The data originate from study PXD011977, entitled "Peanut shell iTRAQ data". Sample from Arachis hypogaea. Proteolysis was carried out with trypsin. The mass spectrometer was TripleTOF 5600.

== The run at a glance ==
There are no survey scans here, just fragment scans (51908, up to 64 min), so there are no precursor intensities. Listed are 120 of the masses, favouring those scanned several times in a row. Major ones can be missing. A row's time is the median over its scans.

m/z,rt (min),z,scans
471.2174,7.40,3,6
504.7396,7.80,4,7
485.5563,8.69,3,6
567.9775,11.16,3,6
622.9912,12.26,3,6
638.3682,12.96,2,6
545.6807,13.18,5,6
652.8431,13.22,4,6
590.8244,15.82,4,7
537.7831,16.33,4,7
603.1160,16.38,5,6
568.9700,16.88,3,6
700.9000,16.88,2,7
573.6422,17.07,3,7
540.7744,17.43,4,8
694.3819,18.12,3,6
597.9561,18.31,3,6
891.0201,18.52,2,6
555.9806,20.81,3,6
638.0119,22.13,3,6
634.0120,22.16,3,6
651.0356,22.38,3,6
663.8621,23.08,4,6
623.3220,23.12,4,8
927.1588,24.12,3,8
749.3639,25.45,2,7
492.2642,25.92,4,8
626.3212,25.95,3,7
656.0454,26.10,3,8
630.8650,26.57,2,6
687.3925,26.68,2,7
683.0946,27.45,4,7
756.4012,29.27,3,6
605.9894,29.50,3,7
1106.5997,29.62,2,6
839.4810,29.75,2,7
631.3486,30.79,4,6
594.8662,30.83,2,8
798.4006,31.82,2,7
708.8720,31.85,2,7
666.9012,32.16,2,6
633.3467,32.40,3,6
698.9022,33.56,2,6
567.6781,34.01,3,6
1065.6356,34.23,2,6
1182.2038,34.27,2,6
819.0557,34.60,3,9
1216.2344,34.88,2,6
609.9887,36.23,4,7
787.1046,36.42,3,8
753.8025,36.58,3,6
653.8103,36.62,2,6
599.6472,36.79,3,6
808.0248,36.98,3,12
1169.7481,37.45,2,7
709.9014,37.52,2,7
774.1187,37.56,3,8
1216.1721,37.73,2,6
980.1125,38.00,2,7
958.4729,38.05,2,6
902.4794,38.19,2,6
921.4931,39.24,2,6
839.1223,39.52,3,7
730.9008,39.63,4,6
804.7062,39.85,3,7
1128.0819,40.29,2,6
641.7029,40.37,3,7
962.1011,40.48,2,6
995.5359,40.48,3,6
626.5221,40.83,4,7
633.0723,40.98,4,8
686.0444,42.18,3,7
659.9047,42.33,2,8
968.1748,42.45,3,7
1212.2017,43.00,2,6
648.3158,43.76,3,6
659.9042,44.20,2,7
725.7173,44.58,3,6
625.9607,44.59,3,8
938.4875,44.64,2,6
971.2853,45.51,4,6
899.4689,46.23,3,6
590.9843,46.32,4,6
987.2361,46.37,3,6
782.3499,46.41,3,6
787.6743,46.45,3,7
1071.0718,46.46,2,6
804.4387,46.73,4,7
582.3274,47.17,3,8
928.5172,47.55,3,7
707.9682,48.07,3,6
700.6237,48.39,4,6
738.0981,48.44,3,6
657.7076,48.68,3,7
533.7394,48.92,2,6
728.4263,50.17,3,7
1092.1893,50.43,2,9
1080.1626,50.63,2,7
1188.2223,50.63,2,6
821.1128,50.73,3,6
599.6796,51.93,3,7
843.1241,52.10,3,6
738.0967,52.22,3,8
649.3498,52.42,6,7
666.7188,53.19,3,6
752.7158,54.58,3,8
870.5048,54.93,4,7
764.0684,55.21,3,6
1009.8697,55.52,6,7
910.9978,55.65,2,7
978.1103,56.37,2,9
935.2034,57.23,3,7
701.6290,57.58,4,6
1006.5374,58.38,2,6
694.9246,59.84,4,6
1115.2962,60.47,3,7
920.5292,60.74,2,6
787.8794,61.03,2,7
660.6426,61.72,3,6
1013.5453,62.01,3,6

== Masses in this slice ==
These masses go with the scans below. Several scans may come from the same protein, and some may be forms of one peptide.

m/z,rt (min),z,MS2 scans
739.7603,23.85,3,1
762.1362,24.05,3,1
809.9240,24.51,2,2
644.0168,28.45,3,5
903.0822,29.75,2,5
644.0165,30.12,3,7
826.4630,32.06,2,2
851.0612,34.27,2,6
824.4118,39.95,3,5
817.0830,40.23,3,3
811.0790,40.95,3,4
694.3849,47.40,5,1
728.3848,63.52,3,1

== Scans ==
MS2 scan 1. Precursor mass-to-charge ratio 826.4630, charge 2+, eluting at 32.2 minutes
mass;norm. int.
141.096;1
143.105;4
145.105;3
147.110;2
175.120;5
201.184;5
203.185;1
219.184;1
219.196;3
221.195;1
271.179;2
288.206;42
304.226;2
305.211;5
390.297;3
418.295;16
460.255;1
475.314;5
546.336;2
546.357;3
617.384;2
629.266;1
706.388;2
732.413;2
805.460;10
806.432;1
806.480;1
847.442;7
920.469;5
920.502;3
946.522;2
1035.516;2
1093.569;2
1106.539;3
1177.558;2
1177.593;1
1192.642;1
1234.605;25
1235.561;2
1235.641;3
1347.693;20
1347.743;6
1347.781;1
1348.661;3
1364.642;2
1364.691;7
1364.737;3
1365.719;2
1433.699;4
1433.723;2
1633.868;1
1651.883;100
Peptide matches:
#1 (itraq8)-IGAADDVFVGDIR | 99%
Source protein: NAD(P)-binding domain-containing protein (Ahy_A04g019770, A0A445DGI7)
Peak identities:
- 175.120: y1
- 271.179: y2-NH3
- 288.206: y2
- 305.211: tag ion
- 390.297: a1
- 418.295: b1
- 460.255: y4
- 475.314: b2
- 546.357: b3
- 617.384: b4
- 706.388: y6
- 732.413: b5
- 805.460: y7
- 847.442: b6
- 920.469: y8
- 946.522: b7
- 1035.516: y9
- 1093.569: b8
- 1106.539: y10
- 1177.593: y11
- 1192.642: b9
- 1234.605: y12
- 1364.691: b11
- 1651.883: precursor

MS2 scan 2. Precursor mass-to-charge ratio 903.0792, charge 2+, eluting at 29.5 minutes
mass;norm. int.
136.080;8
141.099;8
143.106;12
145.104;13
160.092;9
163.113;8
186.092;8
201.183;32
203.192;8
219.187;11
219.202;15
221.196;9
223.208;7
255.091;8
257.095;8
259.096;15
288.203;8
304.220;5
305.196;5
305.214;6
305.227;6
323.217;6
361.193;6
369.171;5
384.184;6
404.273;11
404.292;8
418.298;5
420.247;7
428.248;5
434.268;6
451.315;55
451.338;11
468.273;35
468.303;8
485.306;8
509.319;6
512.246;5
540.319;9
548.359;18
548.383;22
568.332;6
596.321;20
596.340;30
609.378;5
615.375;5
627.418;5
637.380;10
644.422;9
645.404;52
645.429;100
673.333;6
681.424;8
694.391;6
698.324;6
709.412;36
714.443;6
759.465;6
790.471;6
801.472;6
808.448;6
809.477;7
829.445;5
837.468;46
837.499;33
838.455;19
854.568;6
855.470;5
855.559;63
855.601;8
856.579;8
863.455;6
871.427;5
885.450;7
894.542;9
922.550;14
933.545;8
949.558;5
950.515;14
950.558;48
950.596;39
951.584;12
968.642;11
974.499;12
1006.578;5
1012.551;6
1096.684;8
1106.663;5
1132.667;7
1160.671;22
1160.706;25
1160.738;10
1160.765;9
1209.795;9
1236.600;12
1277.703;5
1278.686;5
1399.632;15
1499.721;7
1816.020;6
Peptide matches:
#1 (itraq8)-YQIQIPLPPK(itraq8) | 99%
Source protein: AAA+ ATPase domain-containing protein (Ahy_B02g057759, A0A445ACR5)
Peak identities:
- 305.214: tag ion
- 451.315: y1
- 468.273: b1
- 568.332: a2
- 596.340: b2
- 645.429: y3
- 681.424: a3
- 709.412: b3
- 809.477: a4
- 837.468: b4
- 855.559: y5
- 894.542: precursor-NH3 2+
- 933.545: b5-NH3
- 950.558: b5
- 968.642: y6
- 1096.684: y7
- 1160.706: b7
- 1209.795: y8

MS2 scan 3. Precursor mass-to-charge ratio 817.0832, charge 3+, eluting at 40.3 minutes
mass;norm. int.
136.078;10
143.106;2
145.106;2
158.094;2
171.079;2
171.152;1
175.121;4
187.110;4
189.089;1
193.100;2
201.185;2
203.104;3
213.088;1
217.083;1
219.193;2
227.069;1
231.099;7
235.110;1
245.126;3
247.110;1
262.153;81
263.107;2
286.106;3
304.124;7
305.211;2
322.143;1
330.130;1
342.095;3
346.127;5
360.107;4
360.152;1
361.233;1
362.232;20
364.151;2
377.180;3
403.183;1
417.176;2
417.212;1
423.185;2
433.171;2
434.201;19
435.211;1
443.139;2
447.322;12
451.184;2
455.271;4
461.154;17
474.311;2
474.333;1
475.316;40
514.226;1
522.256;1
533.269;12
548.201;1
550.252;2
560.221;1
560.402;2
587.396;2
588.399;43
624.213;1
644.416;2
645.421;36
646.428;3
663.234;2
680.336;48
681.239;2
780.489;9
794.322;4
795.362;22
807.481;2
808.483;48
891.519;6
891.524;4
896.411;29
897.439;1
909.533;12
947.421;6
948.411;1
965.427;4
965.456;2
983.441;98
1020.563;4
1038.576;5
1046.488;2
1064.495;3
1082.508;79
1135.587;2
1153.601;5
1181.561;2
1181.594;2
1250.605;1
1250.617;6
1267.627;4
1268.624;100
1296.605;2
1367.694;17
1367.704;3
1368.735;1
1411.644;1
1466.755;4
Peptide matches:
#1 (itraq8)-GILGYTEDDVVSTDFVGDSR | 99%
Source protein: Glyceraldehyde-3-phosphate dehydrogenase (Ahy_B08g088981, A0A444XWG6)
Peak identities:
- 136.078: imm. Y
- 158.094: y1-NH3
- 175.121: y1
- 189.089: ST internal
- 203.104: TE-CO internal
- 213.088: TE-H2O internal
- 217.083: TD internal
- 231.099: TE internal
- 245.126: y2-NH3
- 262.153: y2
- 305.211: tag ion
- 330.130: DDV internal
- 360.152: y3-NH3
- 362.232: b1
- 364.151: TDF internal
- 377.180: y3
- 403.183: VSTD internal
- 417.176: y4-NH3
- 434.201: y4
- 447.322: a2
- 451.184: GYTE internal
- 461.154: TEDD internal
- 475.316: b2
- 533.269: y5
- 560.402: a3
- 588.399: b3
- 645.421: b4
- 646.428: b4 iso1
- 680.336: y6
- 780.489: a5
- 795.362: y7
- 808.483: b5
- 891.524: b6-H2O
- 896.411: y8
- 909.533: b6
- 965.427: y9-H2O
- 983.441: y9
- 1020.563: b7-H2O
- 1038.576: b7
- 1064.495: y10-H2O
- 1082.508: y10
- 1135.587: b8-H2O
- 1153.601: b8
- 1181.594: y11
- 1250.617: b9-H2O
- 1268.624: b9
- 1296.605: y12
- 1367.704: b10
- 1411.644: y13
- 1466.755: b11

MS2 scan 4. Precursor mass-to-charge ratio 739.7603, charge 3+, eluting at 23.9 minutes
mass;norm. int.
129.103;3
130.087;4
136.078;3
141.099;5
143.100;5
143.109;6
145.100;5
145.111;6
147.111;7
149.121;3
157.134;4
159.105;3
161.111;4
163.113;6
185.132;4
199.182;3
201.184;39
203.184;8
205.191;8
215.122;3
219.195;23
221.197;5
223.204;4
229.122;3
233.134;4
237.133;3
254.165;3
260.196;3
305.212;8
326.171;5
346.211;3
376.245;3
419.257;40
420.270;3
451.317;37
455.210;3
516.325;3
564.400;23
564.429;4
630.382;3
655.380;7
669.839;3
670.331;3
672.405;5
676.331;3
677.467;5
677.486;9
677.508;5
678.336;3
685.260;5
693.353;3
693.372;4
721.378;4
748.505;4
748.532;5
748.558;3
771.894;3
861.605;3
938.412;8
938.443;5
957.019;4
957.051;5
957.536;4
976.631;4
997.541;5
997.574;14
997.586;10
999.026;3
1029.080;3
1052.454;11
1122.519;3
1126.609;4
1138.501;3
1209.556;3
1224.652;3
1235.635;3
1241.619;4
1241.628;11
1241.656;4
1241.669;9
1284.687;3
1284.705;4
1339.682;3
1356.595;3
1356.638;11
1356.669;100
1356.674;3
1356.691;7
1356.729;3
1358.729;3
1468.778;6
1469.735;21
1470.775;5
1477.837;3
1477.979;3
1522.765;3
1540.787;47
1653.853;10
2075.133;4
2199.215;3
Peptide matches:
#1 (itraq8)-NPRPLDEDDIALLK(itraq8) | 99%
Source protein: AAA+ ATPase domain-containing protein (Ahy_B02g057759, A0A445ACR5)
Peak identities:
- 305.212: tag ion
- 326.171: PLD internal
- 419.257: b1
- 451.317: y1
- 455.210: PLDE internal
- 564.400: y2
- 655.380: b3-NH3
- 669.839: b9-H2O 2+
- 670.331: b9-NH3 2+
- 672.405: b3
- 677.486: y3
- 748.532: y4
- 861.605: y5
- 976.631: y6
- 997.574: b6
- 1126.609: b7
- 1241.656: b8
- 1356.669: b9
- 1469.735: b10
- 1522.765: b11-H2O
- 1540.787: b11
- 1653.853: b12

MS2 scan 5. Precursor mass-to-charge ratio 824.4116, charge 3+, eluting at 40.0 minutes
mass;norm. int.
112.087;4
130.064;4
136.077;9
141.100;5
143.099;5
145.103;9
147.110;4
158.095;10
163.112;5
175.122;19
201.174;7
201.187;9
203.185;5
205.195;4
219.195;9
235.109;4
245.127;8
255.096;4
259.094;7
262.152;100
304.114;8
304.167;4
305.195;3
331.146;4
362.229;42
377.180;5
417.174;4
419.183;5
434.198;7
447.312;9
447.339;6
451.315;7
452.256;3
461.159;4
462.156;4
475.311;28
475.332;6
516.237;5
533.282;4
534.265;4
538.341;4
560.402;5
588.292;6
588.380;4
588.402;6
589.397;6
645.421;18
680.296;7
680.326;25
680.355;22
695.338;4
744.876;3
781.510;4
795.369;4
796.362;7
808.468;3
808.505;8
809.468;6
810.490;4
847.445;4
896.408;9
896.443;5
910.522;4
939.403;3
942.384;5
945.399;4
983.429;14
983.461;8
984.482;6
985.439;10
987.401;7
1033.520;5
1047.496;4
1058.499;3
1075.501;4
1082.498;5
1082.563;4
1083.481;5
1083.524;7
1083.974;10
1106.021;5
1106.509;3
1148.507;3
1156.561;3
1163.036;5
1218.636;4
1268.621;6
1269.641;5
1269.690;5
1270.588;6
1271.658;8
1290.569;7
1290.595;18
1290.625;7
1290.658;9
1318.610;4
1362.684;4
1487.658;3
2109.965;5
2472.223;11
Compared with scan 3, the neutral mass is about 21.99 Da heavier. The peaks in common include that scan's y2, y3, y4, y6, y7, y8, y9 and y10. Shifted by that mass: that scan's b9 to 1290.625.
Peptide matches:
#1 (itraq8)-GILGYTEDDVVSTDFVGDSR plus a sodium ion in place of a proton (+21.982 Da), site not determined | 90%
Source protein: Glyceraldehyde-3-phosphate dehydrogenase (Ahy_B08g088981, A0A444XWG6)
Peak identities:
- 112.087: imm. R-NH3
- 136.077: imm. Y
- 158.095: y1-NH3
- 175.122: y1
- 245.127: y2-NH3
- 262.152: y2
- 304.114: STD internal
- 304.167: FVG internal
- 362.229: b1
- 377.180: y3
- 417.174: y4-NH3
- 434.198: y4
- 475.311: b2
- 516.237: y5-NH3
- 560.402: a3
- 588.402: b3
- 645.421: b4
- 680.326: y6
- 795.369: y7
- 896.408: y8
- 942.384: y17 2+
- 983.429: y9
- 1082.498: y10
- 1290.625: b9
- 2109.965: y19

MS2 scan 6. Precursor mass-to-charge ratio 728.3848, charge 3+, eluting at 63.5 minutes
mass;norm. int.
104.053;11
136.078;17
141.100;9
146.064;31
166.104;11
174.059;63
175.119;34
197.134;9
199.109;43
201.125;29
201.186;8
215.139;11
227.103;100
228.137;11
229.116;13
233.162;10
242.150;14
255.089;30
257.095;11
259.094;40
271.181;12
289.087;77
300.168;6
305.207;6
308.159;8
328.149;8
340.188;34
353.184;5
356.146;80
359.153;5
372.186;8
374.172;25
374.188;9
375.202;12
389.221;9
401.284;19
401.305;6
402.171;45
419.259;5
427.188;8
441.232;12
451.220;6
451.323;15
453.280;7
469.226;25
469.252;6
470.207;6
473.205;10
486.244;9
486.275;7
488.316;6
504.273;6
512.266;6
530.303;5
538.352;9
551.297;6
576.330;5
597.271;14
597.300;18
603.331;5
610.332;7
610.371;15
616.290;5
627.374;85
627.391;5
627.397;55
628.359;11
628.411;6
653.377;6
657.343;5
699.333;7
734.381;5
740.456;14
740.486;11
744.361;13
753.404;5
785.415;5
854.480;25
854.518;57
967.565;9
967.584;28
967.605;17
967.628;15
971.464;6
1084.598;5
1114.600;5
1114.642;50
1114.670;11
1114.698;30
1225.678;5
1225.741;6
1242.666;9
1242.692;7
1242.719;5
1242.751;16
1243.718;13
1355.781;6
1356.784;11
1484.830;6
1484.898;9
Peptide matches:
#1 (ac)-MDLAPEELQFLNIPEILR | 99%
Source protein: Polyadenylate-binding protein 1-B-binding protein (Ahy_A03g010399, A0A445DM61)
Peak identities:
- 104.053: imm. M
- 146.064: a1
- 174.059: b1
- 175.119: y1
- 271.181: y2-NH3
- 289.087: b2
- 340.188: IPE internal
- 356.146: PEE internal
- 374.172: a3
- 375.202: FLN internal
- 389.221: LQF internal
- 401.284: y3
- 402.171: b3
- 469.226: PEEL internal
- 473.205: b4
- 627.391: y5
- 740.456: y6
- 744.361: PEELQF internal
- 854.518: y7
- 967.584: y8
- 1114.670: y9
- 1225.678: y10-NH3
- 1242.719: y10
- 1355.781: y11
- 1484.830: y12

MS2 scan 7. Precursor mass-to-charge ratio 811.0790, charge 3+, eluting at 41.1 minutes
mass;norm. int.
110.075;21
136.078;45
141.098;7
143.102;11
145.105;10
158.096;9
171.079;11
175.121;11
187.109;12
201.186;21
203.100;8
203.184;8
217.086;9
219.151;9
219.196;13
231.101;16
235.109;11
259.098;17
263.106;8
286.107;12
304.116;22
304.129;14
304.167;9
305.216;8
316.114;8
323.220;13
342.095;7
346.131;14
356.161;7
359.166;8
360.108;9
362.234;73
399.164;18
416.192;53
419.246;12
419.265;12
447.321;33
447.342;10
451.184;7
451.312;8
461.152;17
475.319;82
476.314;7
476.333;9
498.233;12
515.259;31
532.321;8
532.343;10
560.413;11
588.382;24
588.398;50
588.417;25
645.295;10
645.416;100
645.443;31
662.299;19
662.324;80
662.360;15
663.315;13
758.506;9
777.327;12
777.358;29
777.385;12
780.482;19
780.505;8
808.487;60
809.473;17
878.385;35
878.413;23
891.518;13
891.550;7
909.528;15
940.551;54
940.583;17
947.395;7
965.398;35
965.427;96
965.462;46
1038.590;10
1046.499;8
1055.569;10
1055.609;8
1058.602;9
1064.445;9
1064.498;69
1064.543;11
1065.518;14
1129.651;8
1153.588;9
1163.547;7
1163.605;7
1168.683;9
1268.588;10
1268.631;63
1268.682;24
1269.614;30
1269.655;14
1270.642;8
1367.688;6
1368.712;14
Relative to scan 3, the neutral mass is about 18.01 Da lighter. Recurring here: scan 3's b4, b5, b6, b7, b8, b9, b10 and y1. Shifted by that mass: scan 3's y3 to 359.166, y4 to 416.192, y5 to 515.259, y6 to 662.324, y7 to 777.358.
Peptide matches:
#1 (itraq8)-GILGYTEDDVVSTDFVGD(-h2o)SR | 65%
#2 (itraq8)-GILGYTEDDVVSTDFVGDS(-h2o)R | 20%
Source protein: Glyceraldehyde-3-phosphate dehydrogenase (Ahy_B08g088981, A0A444XWG6)
Peak identities for the first candidate:
- 136.078: imm. Y
- 171.079: y3-H2O 2+
- 175.121: y1
- 187.109: VS internal
- 304.116: STD internal
- 304.167: FVG internal
- 359.166: y3
- 362.234: b1
- 399.164: y4-NH3
- 416.192: y4
- 447.321: a2
- 451.184: GYTE internal
- 461.152: TEDD internal
- 475.319: b2
- 498.233: y5-NH3
- 515.259: y5
- 560.413: a3
- 588.398: b3
- 645.295: y6-NH3
- 645.416: b4
- 662.324: y6
- 777.358: y7
- 808.487: b5
- 878.413: y8
- 891.518: b6-H2O
- 909.528: b6
- 965.427: y9
- 1038.590: b7
- 1046.499: y10-H2O
- 1064.498: y10
- 1153.588: b8
- 1163.547: y11
- 1268.631: b9
- 1367.688: b10

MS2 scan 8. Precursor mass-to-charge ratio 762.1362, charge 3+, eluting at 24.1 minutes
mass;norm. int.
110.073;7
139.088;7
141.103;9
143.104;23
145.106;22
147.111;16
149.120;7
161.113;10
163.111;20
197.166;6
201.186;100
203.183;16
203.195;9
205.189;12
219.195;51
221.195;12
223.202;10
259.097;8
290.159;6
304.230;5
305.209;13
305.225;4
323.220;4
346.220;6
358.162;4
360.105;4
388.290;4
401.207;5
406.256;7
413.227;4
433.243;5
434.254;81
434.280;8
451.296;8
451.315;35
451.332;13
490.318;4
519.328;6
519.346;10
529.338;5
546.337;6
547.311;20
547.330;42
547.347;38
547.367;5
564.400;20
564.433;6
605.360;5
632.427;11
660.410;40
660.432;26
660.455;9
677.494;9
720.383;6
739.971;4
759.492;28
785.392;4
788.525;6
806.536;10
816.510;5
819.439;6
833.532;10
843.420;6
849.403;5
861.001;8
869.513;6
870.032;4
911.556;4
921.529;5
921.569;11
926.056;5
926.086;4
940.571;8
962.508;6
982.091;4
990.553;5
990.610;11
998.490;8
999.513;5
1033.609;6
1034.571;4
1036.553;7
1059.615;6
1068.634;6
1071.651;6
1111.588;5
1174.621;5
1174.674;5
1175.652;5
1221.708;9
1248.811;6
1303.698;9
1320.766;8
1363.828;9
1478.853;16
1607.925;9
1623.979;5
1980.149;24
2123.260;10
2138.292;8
Peptide matches:
#1 (itraq8)-ELLVGK(itraq8)DDELLK(itraq8) | 99%
Source protein: NAD(P)-binding domain-containing protein (Ahy_A04g019770, A0A445DGI7)
Peak identities:
- 358.162: DEL internal
- 360.105: DDE internal
- 406.256: a1
- 434.254: b1
- 451.315: y1
- 519.346: a2
- 529.338: b2-H2O
- 547.347: b2
- 547.367: y2-NH3
- 564.400: y2
- 605.360: GK(itraq8)D internal
- 632.427: a3
- 660.432: b3
- 660.455: y3-NH3
- 677.494: y3
- 720.383: GK(itraq8)DD internal
- 759.492: b4
- 788.525: y4-H2O
- 806.536: y4
- 816.510: b5
- 861.001: b10 2+
- 921.569: y5
- 926.086: y11 2+
- 1248.811: b6
- 1363.828: b7
- 1478.853: b8
- 1607.925: b9

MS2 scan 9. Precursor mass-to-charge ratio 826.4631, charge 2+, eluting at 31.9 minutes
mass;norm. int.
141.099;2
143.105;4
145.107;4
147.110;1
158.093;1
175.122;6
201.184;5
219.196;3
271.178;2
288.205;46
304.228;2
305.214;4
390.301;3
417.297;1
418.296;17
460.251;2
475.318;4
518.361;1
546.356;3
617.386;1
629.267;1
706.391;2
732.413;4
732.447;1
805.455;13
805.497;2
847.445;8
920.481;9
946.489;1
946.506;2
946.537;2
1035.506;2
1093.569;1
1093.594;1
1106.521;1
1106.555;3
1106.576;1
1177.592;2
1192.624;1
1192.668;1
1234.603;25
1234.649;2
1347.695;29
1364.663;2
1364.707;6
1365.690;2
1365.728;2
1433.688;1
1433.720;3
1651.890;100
Same precursor as scan 1 and at about the same time. Shared peaks include that scan's y4, y6, y7, y8, y9, y10, y11 and y12.
Peptide matches:
#1 (itraq8)-IGAADDVFVGDIR | 99%
Source protein: NAD(P)-binding domain-containing protein (Ahy_A04g019770, A0A445DGI7)
Peak identities:
- 158.093: y1-NH3
- 175.122: y1
- 271.178: y2-NH3
- 288.205: y2
- 305.214: tag ion
- 390.301: a1
- 418.296: b1
- 460.251: y4
- 475.318: b2
- 518.361: a3
- 546.356: b3
- 617.386: b4
- 706.391: y6
- 732.413: b5
- 805.455: y7
- 847.445: b6
- 920.481: y8
- 946.506: b7
- 1035.506: y9
- 1093.594: b8
- 1106.555: y10
- 1177.592: y11
- 1192.668: b9
- 1234.603: y12
- 1364.707: b11
- 1651.890: precursor

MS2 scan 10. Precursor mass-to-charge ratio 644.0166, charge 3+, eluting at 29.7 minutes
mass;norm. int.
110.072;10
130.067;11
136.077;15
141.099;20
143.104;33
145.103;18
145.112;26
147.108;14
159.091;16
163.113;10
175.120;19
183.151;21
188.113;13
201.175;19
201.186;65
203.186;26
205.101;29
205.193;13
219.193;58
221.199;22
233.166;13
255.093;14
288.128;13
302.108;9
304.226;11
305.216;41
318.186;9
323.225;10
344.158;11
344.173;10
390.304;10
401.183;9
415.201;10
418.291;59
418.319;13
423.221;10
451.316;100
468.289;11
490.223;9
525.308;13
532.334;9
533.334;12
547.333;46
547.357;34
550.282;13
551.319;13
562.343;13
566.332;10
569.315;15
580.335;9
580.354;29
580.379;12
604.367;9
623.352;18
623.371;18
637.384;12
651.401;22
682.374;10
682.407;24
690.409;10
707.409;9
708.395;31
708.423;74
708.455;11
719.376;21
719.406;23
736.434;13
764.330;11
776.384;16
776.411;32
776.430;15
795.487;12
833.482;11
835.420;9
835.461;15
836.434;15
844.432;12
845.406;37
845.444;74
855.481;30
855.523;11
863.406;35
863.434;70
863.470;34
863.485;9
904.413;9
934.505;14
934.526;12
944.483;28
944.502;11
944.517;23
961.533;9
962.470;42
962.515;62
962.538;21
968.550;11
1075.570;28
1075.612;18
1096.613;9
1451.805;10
Peptide matches:
#1 (itraq8)-LEGDGSVLFGAEK(itraq8) | 99%
Source protein: Leucine-rich repeat-containing N-terminal plant-type domain-containing protein (Ahy_A03g010486, A0A445DM99)
Peak identities:
- 390.304: a1
- 418.291: b1
- 451.316: y1
- 547.333: b2
- 562.343: y2-H2O
- 580.354: y2
- 604.367: b3
- 651.401: y3
- 690.409: y4-H2O
- 708.423: y4
- 719.376: b4
- 776.411: b5
- 845.444: b6-H2O
- 855.481: y5
- 863.434: b6
- 934.505: a7
- 944.502: b7-H2O
- 962.515: b7
- 1075.612: b8

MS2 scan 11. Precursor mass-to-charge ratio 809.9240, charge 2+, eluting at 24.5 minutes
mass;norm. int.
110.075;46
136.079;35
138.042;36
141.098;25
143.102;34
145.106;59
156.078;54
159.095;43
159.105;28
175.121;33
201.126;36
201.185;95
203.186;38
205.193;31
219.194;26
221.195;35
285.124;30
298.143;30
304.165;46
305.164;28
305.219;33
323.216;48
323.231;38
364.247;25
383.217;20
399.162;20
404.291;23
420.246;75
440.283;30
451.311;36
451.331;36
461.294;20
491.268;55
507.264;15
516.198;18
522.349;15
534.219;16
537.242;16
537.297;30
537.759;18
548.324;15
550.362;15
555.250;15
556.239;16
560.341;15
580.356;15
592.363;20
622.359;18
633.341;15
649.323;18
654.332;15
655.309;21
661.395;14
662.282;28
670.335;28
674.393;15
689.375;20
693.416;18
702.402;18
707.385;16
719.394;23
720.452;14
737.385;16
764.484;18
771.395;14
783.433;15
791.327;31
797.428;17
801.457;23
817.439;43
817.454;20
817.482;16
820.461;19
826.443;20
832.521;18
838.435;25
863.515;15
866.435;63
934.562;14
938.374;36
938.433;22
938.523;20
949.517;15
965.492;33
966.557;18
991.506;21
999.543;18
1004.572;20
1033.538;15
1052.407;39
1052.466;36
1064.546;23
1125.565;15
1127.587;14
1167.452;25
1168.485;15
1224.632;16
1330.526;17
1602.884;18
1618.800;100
Peptide matches:
#1 (itraq8)-DAPMFVVGVNEH | 80%
Source protein: Glyceraldehyde-3-phosphate dehydrogenase (Ahy_B08g088981, A0A444XWG6), if the peptide is right
Peak identities:
- 156.078: y1
- 285.124: y2
- 399.162: y3
- 420.246: b1
- 491.268: b2
- 537.242: y5-H2O
- 555.250: y5
- 560.341: a3
- 654.332: y6
- 866.435: b5
- 965.492: b6

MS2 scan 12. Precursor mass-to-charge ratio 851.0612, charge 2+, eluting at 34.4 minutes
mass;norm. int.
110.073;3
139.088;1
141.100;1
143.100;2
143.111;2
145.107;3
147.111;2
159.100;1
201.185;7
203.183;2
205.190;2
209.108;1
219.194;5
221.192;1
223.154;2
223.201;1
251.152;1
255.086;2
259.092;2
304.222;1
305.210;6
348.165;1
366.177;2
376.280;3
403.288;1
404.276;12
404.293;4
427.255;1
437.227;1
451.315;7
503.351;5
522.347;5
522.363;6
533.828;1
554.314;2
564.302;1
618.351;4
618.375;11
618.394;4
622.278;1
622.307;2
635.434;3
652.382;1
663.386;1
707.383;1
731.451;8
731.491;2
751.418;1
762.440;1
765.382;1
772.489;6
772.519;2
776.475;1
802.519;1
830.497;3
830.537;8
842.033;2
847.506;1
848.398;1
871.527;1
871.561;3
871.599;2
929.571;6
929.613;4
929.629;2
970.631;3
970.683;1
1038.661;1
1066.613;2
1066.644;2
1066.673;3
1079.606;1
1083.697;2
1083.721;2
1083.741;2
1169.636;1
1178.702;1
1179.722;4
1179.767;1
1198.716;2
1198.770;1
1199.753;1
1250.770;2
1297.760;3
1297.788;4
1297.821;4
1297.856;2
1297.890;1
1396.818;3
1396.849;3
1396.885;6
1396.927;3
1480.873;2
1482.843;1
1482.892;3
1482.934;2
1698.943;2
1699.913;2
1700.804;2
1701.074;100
Peptide matches:
#1 (itraq8)-VVDLVVHIAK(itraq8) | 99%
Source protein: Glyceraldehyde-3-phosphate dehydrogenase (Ahy_B08g088981, A0A444XWG6)
Peak identities:
- 110.073: imm. H
- 305.210: tag ion
- 376.280: a1
- 404.276: b1
- 427.255: VDLV internal
- 451.315: y1
- 503.351: b2
- 522.363: y2
- 533.828: b7 2+
- 618.375: b3
- 635.434: y3
- 731.451: b4
- 772.489: y4
- 830.537: b5
- 842.033: precursor-H2O 2+
- 871.561: y5
- 929.613: b6
- 970.631: y6
- 1038.661: a7
- 1066.644: b7
- 1066.673: y7-NH3
- 1083.721: y7
- 1179.722: b8
- 1198.770: y8
- 1250.770: b9
- 1297.821: y9
- 1701.074: precursor

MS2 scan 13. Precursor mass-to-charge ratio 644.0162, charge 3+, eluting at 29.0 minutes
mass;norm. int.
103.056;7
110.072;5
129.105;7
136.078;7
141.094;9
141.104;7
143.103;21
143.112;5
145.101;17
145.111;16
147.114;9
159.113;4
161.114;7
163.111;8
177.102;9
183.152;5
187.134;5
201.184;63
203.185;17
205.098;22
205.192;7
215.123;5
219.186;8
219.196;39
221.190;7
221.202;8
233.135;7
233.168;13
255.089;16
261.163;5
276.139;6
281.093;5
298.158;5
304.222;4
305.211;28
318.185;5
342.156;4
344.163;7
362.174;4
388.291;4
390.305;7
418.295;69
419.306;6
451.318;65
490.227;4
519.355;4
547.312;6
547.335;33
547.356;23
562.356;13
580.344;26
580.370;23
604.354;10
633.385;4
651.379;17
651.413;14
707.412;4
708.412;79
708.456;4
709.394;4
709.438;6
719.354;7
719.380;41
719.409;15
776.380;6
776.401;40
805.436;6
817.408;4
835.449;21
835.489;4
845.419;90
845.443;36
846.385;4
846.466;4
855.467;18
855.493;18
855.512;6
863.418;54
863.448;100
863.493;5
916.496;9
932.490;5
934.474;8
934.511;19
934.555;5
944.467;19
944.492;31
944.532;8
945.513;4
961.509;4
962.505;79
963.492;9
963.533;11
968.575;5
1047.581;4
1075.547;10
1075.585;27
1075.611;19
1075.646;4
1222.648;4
The same precursor as scan 10. Shared peaks include that scan's b3, b4, b5, b6, b7, y1, y4 and y5.
Peptide matches:
#1 (itraq8)-LEGDGSVLFGAEK(itraq8) | 99%
Source protein: Leucine-rich repeat-containing N-terminal plant-type domain-containing protein (Ahy_A03g010486, A0A445DM99)
Peak identities:
- 305.211: tag ion
- 390.305: a1
- 418.295: b1
- 451.318: y1
- 547.335: b2
- 562.356: y2-H2O
- 580.370: y2
- 604.354: b3
- 633.385: y3-H2O
- 708.412: y4
- 719.380: b4
- 776.401: b5
- 845.419: b6-H2O
- 855.493: y5
- 863.448: b6
- 934.511: a7
- 944.492: b7-H2O
- 962.505: b7
- 968.575: y6
- 1075.585: b8
- 1222.648: b9

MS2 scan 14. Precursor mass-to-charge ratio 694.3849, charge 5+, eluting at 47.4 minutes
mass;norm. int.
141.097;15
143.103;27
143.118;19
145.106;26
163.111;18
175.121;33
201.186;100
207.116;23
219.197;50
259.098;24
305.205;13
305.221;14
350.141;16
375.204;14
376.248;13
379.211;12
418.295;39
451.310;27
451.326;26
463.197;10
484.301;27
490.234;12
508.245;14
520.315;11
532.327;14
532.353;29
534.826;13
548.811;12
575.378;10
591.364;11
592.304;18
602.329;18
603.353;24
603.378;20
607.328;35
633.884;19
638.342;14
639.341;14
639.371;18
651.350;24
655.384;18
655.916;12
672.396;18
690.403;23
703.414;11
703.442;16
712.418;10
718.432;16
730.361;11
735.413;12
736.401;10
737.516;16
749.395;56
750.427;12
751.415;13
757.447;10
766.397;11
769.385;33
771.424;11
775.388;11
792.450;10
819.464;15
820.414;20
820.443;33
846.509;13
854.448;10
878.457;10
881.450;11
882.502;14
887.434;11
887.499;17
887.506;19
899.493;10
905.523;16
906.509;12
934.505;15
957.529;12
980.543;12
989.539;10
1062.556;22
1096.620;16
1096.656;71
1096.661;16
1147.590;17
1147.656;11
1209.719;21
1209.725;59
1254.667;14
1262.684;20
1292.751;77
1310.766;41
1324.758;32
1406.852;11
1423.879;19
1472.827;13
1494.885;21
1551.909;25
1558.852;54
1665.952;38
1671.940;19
Peptide matches:
#1 (itraq8)-K(itraq8)TEEITLAGNMLSFDIGK(itraq8)VEFGR | 99%
Source protein: Leucine-rich repeat-containing N-terminal plant-type domain-containing protein (Ahy_A03g010486, A0A445DM99)
Peak identities:
- 175.121: y1
- 379.211: y3
- 484.301: b3 2+
- 490.234: y4-H2O
- 508.245: y4
- 520.315: y6 2+
- 607.328: y5
- 703.442: b7-H2O 2+
- 736.401: y10 2+
- 737.516: b1
- 771.424: y11-NH3 2+
- 1096.656: b4
- 1209.725: b5
- 1292.751: b6-H2O
- 1310.766: b6
- 1324.758: y9
- 1406.852: b7-NH3
- 1423.879: b7
- 1494.885: b8
- 1551.909: b9
- 1558.852: y11
- 1665.952: b10
- 1671.940: y12

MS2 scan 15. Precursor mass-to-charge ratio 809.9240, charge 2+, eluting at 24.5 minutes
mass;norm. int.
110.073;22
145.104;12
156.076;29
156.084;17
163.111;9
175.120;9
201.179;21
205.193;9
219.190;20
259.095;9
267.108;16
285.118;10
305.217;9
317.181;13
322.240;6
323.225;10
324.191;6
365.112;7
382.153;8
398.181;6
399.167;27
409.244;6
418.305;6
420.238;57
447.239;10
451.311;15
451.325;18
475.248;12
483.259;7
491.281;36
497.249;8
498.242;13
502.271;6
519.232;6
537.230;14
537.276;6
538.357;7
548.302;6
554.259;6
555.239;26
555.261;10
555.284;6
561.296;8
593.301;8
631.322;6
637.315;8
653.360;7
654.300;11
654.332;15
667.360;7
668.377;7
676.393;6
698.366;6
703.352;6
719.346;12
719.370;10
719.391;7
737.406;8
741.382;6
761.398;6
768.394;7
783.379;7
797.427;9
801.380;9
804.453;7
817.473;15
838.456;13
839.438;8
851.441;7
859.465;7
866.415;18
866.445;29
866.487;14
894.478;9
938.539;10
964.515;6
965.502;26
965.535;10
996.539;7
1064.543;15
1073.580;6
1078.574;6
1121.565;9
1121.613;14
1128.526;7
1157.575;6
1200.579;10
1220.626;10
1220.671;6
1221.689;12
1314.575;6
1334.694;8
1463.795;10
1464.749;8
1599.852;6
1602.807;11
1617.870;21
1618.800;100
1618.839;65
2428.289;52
Peptide matches:
#1 (itraq8)-DAPMFVVGVNEH | 99%
Source protein: Glyceraldehyde-3-phosphate dehydrogenase (Ahy_B08g088981, A0A444XWG6)
Peak identities:
- 110.073: imm. H
- 156.076: y1
- 267.108: y2-H2O
- 285.118: y2
- 305.217: tag ion
- 399.167: y3
- 420.238: b1
- 491.281: b2
- 555.261: y5
- 654.332: y6
- 719.370: b4
- 866.445: b5
- 965.502: b6
- 1121.613: b8
- 1220.671: b9
- 1334.694: b10

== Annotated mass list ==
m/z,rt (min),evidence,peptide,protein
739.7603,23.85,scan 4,(itraq8)-NPRPLDEDDIALLK(itraq8),AAA+ ATPase domain-containing protein (A0A445ACR5)
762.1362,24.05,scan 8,(itraq8)-ELLVGK(itraq8)DDELLK(itraq8),NAD(P)-binding domain-containing protein (A0A445DGI7)
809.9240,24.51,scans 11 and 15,(itraq8)-DAPMFVVGVNEH,Glyceraldehyde-3-phosphate dehydrogenase (A0A444XWG6)
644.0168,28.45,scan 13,(itraq8)-LEGDGSVLFGAEK(itraq8),Leucine-rich repeat-containing N-terminal plant-type domain-containing protein (A0A445DM99)
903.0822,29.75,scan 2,(itraq8)-YQIQIPLPPK(itraq8),AAA+ ATPase domain-containing protein (A0A445ACR5)
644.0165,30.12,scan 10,(itraq8)-LEGDGSVLFGAEK(itraq8),Leucine-rich repeat-containing N-terminal plant-type domain-containing protein (A0A445DM99)
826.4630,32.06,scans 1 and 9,(itraq8)-IGAADDVFVGDIR,NAD(P)-binding domain-containing protein (A0A445DGI7)
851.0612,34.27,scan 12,(itraq8)-VVDLVVHIAK(itraq8),Glyceraldehyde-3-phosphate dehydrogenase (A0A444XWG6)
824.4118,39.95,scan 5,(itraq8)-GILGYTEDDVVSTDFVGDSR with a sodium ion in place of a proton (+21.982 Da); the site is not settled,Glyceraldehyde-3-phosphate dehydrogenase (A0A444XWG6)
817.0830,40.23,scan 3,(itraq8)-GILGYTEDDVVSTDFVGDSR,Glyceraldehyde-3-phosphate dehydrogenase (A0A444XWG6)
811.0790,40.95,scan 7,(itraq8)-GILGYTEDDVVSTDFVGD(-h2o)SR (site uncertain),Glyceraldehyde-3-phosphate dehydrogenase (A0A444XWG6)
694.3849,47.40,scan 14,(itraq8)-K(itraq8)TEEITLAGNMLSFDIGK(itraq8)VEFGR,Leucine-rich repeat-containing N-terminal plant-type domain-containing protein (A0A445DM99)
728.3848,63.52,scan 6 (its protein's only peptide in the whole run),(ac)-MDLAPEELQFLNIPEILR,Polyadenylate-binding protein 1-B-binding protein (A0A445DM61) (rests on one peptide)

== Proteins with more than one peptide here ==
- Scans 1, 8 and 9: 2 peptides of NAD(P)-binding domain-containing protein (Ahy_A04g019770, A0A445DGI7). These scans cover residues 110-122 and 699-710 of its 826 residues.
- Scans 2 and 4: 2 peptides of AAA+ ATPase domain-containing protein (Ahy_B02g057759, A0A445ACR5). These scans cover residues 54-67 and 180-189 of its 466 residues.
- Scans 3, 5, 7, 12 and 15: 3 peptides of Glyceraldehyde-3-phosphate dehydrogenase (Ahy_B08g088981, A0A444XWG6). These scans cover residues 129-140, 274-293 and 326-335 of its 336 residues. Scan 11 may belong here too.
- Scans 10, 13 and 14: 2 peptides of Leucine-rich repeat-containing N-terminal plant-type domain-containing protein (Ahy_A03g010486, A0A445DM99). These scans cover residues 235-270 of its 342 residues.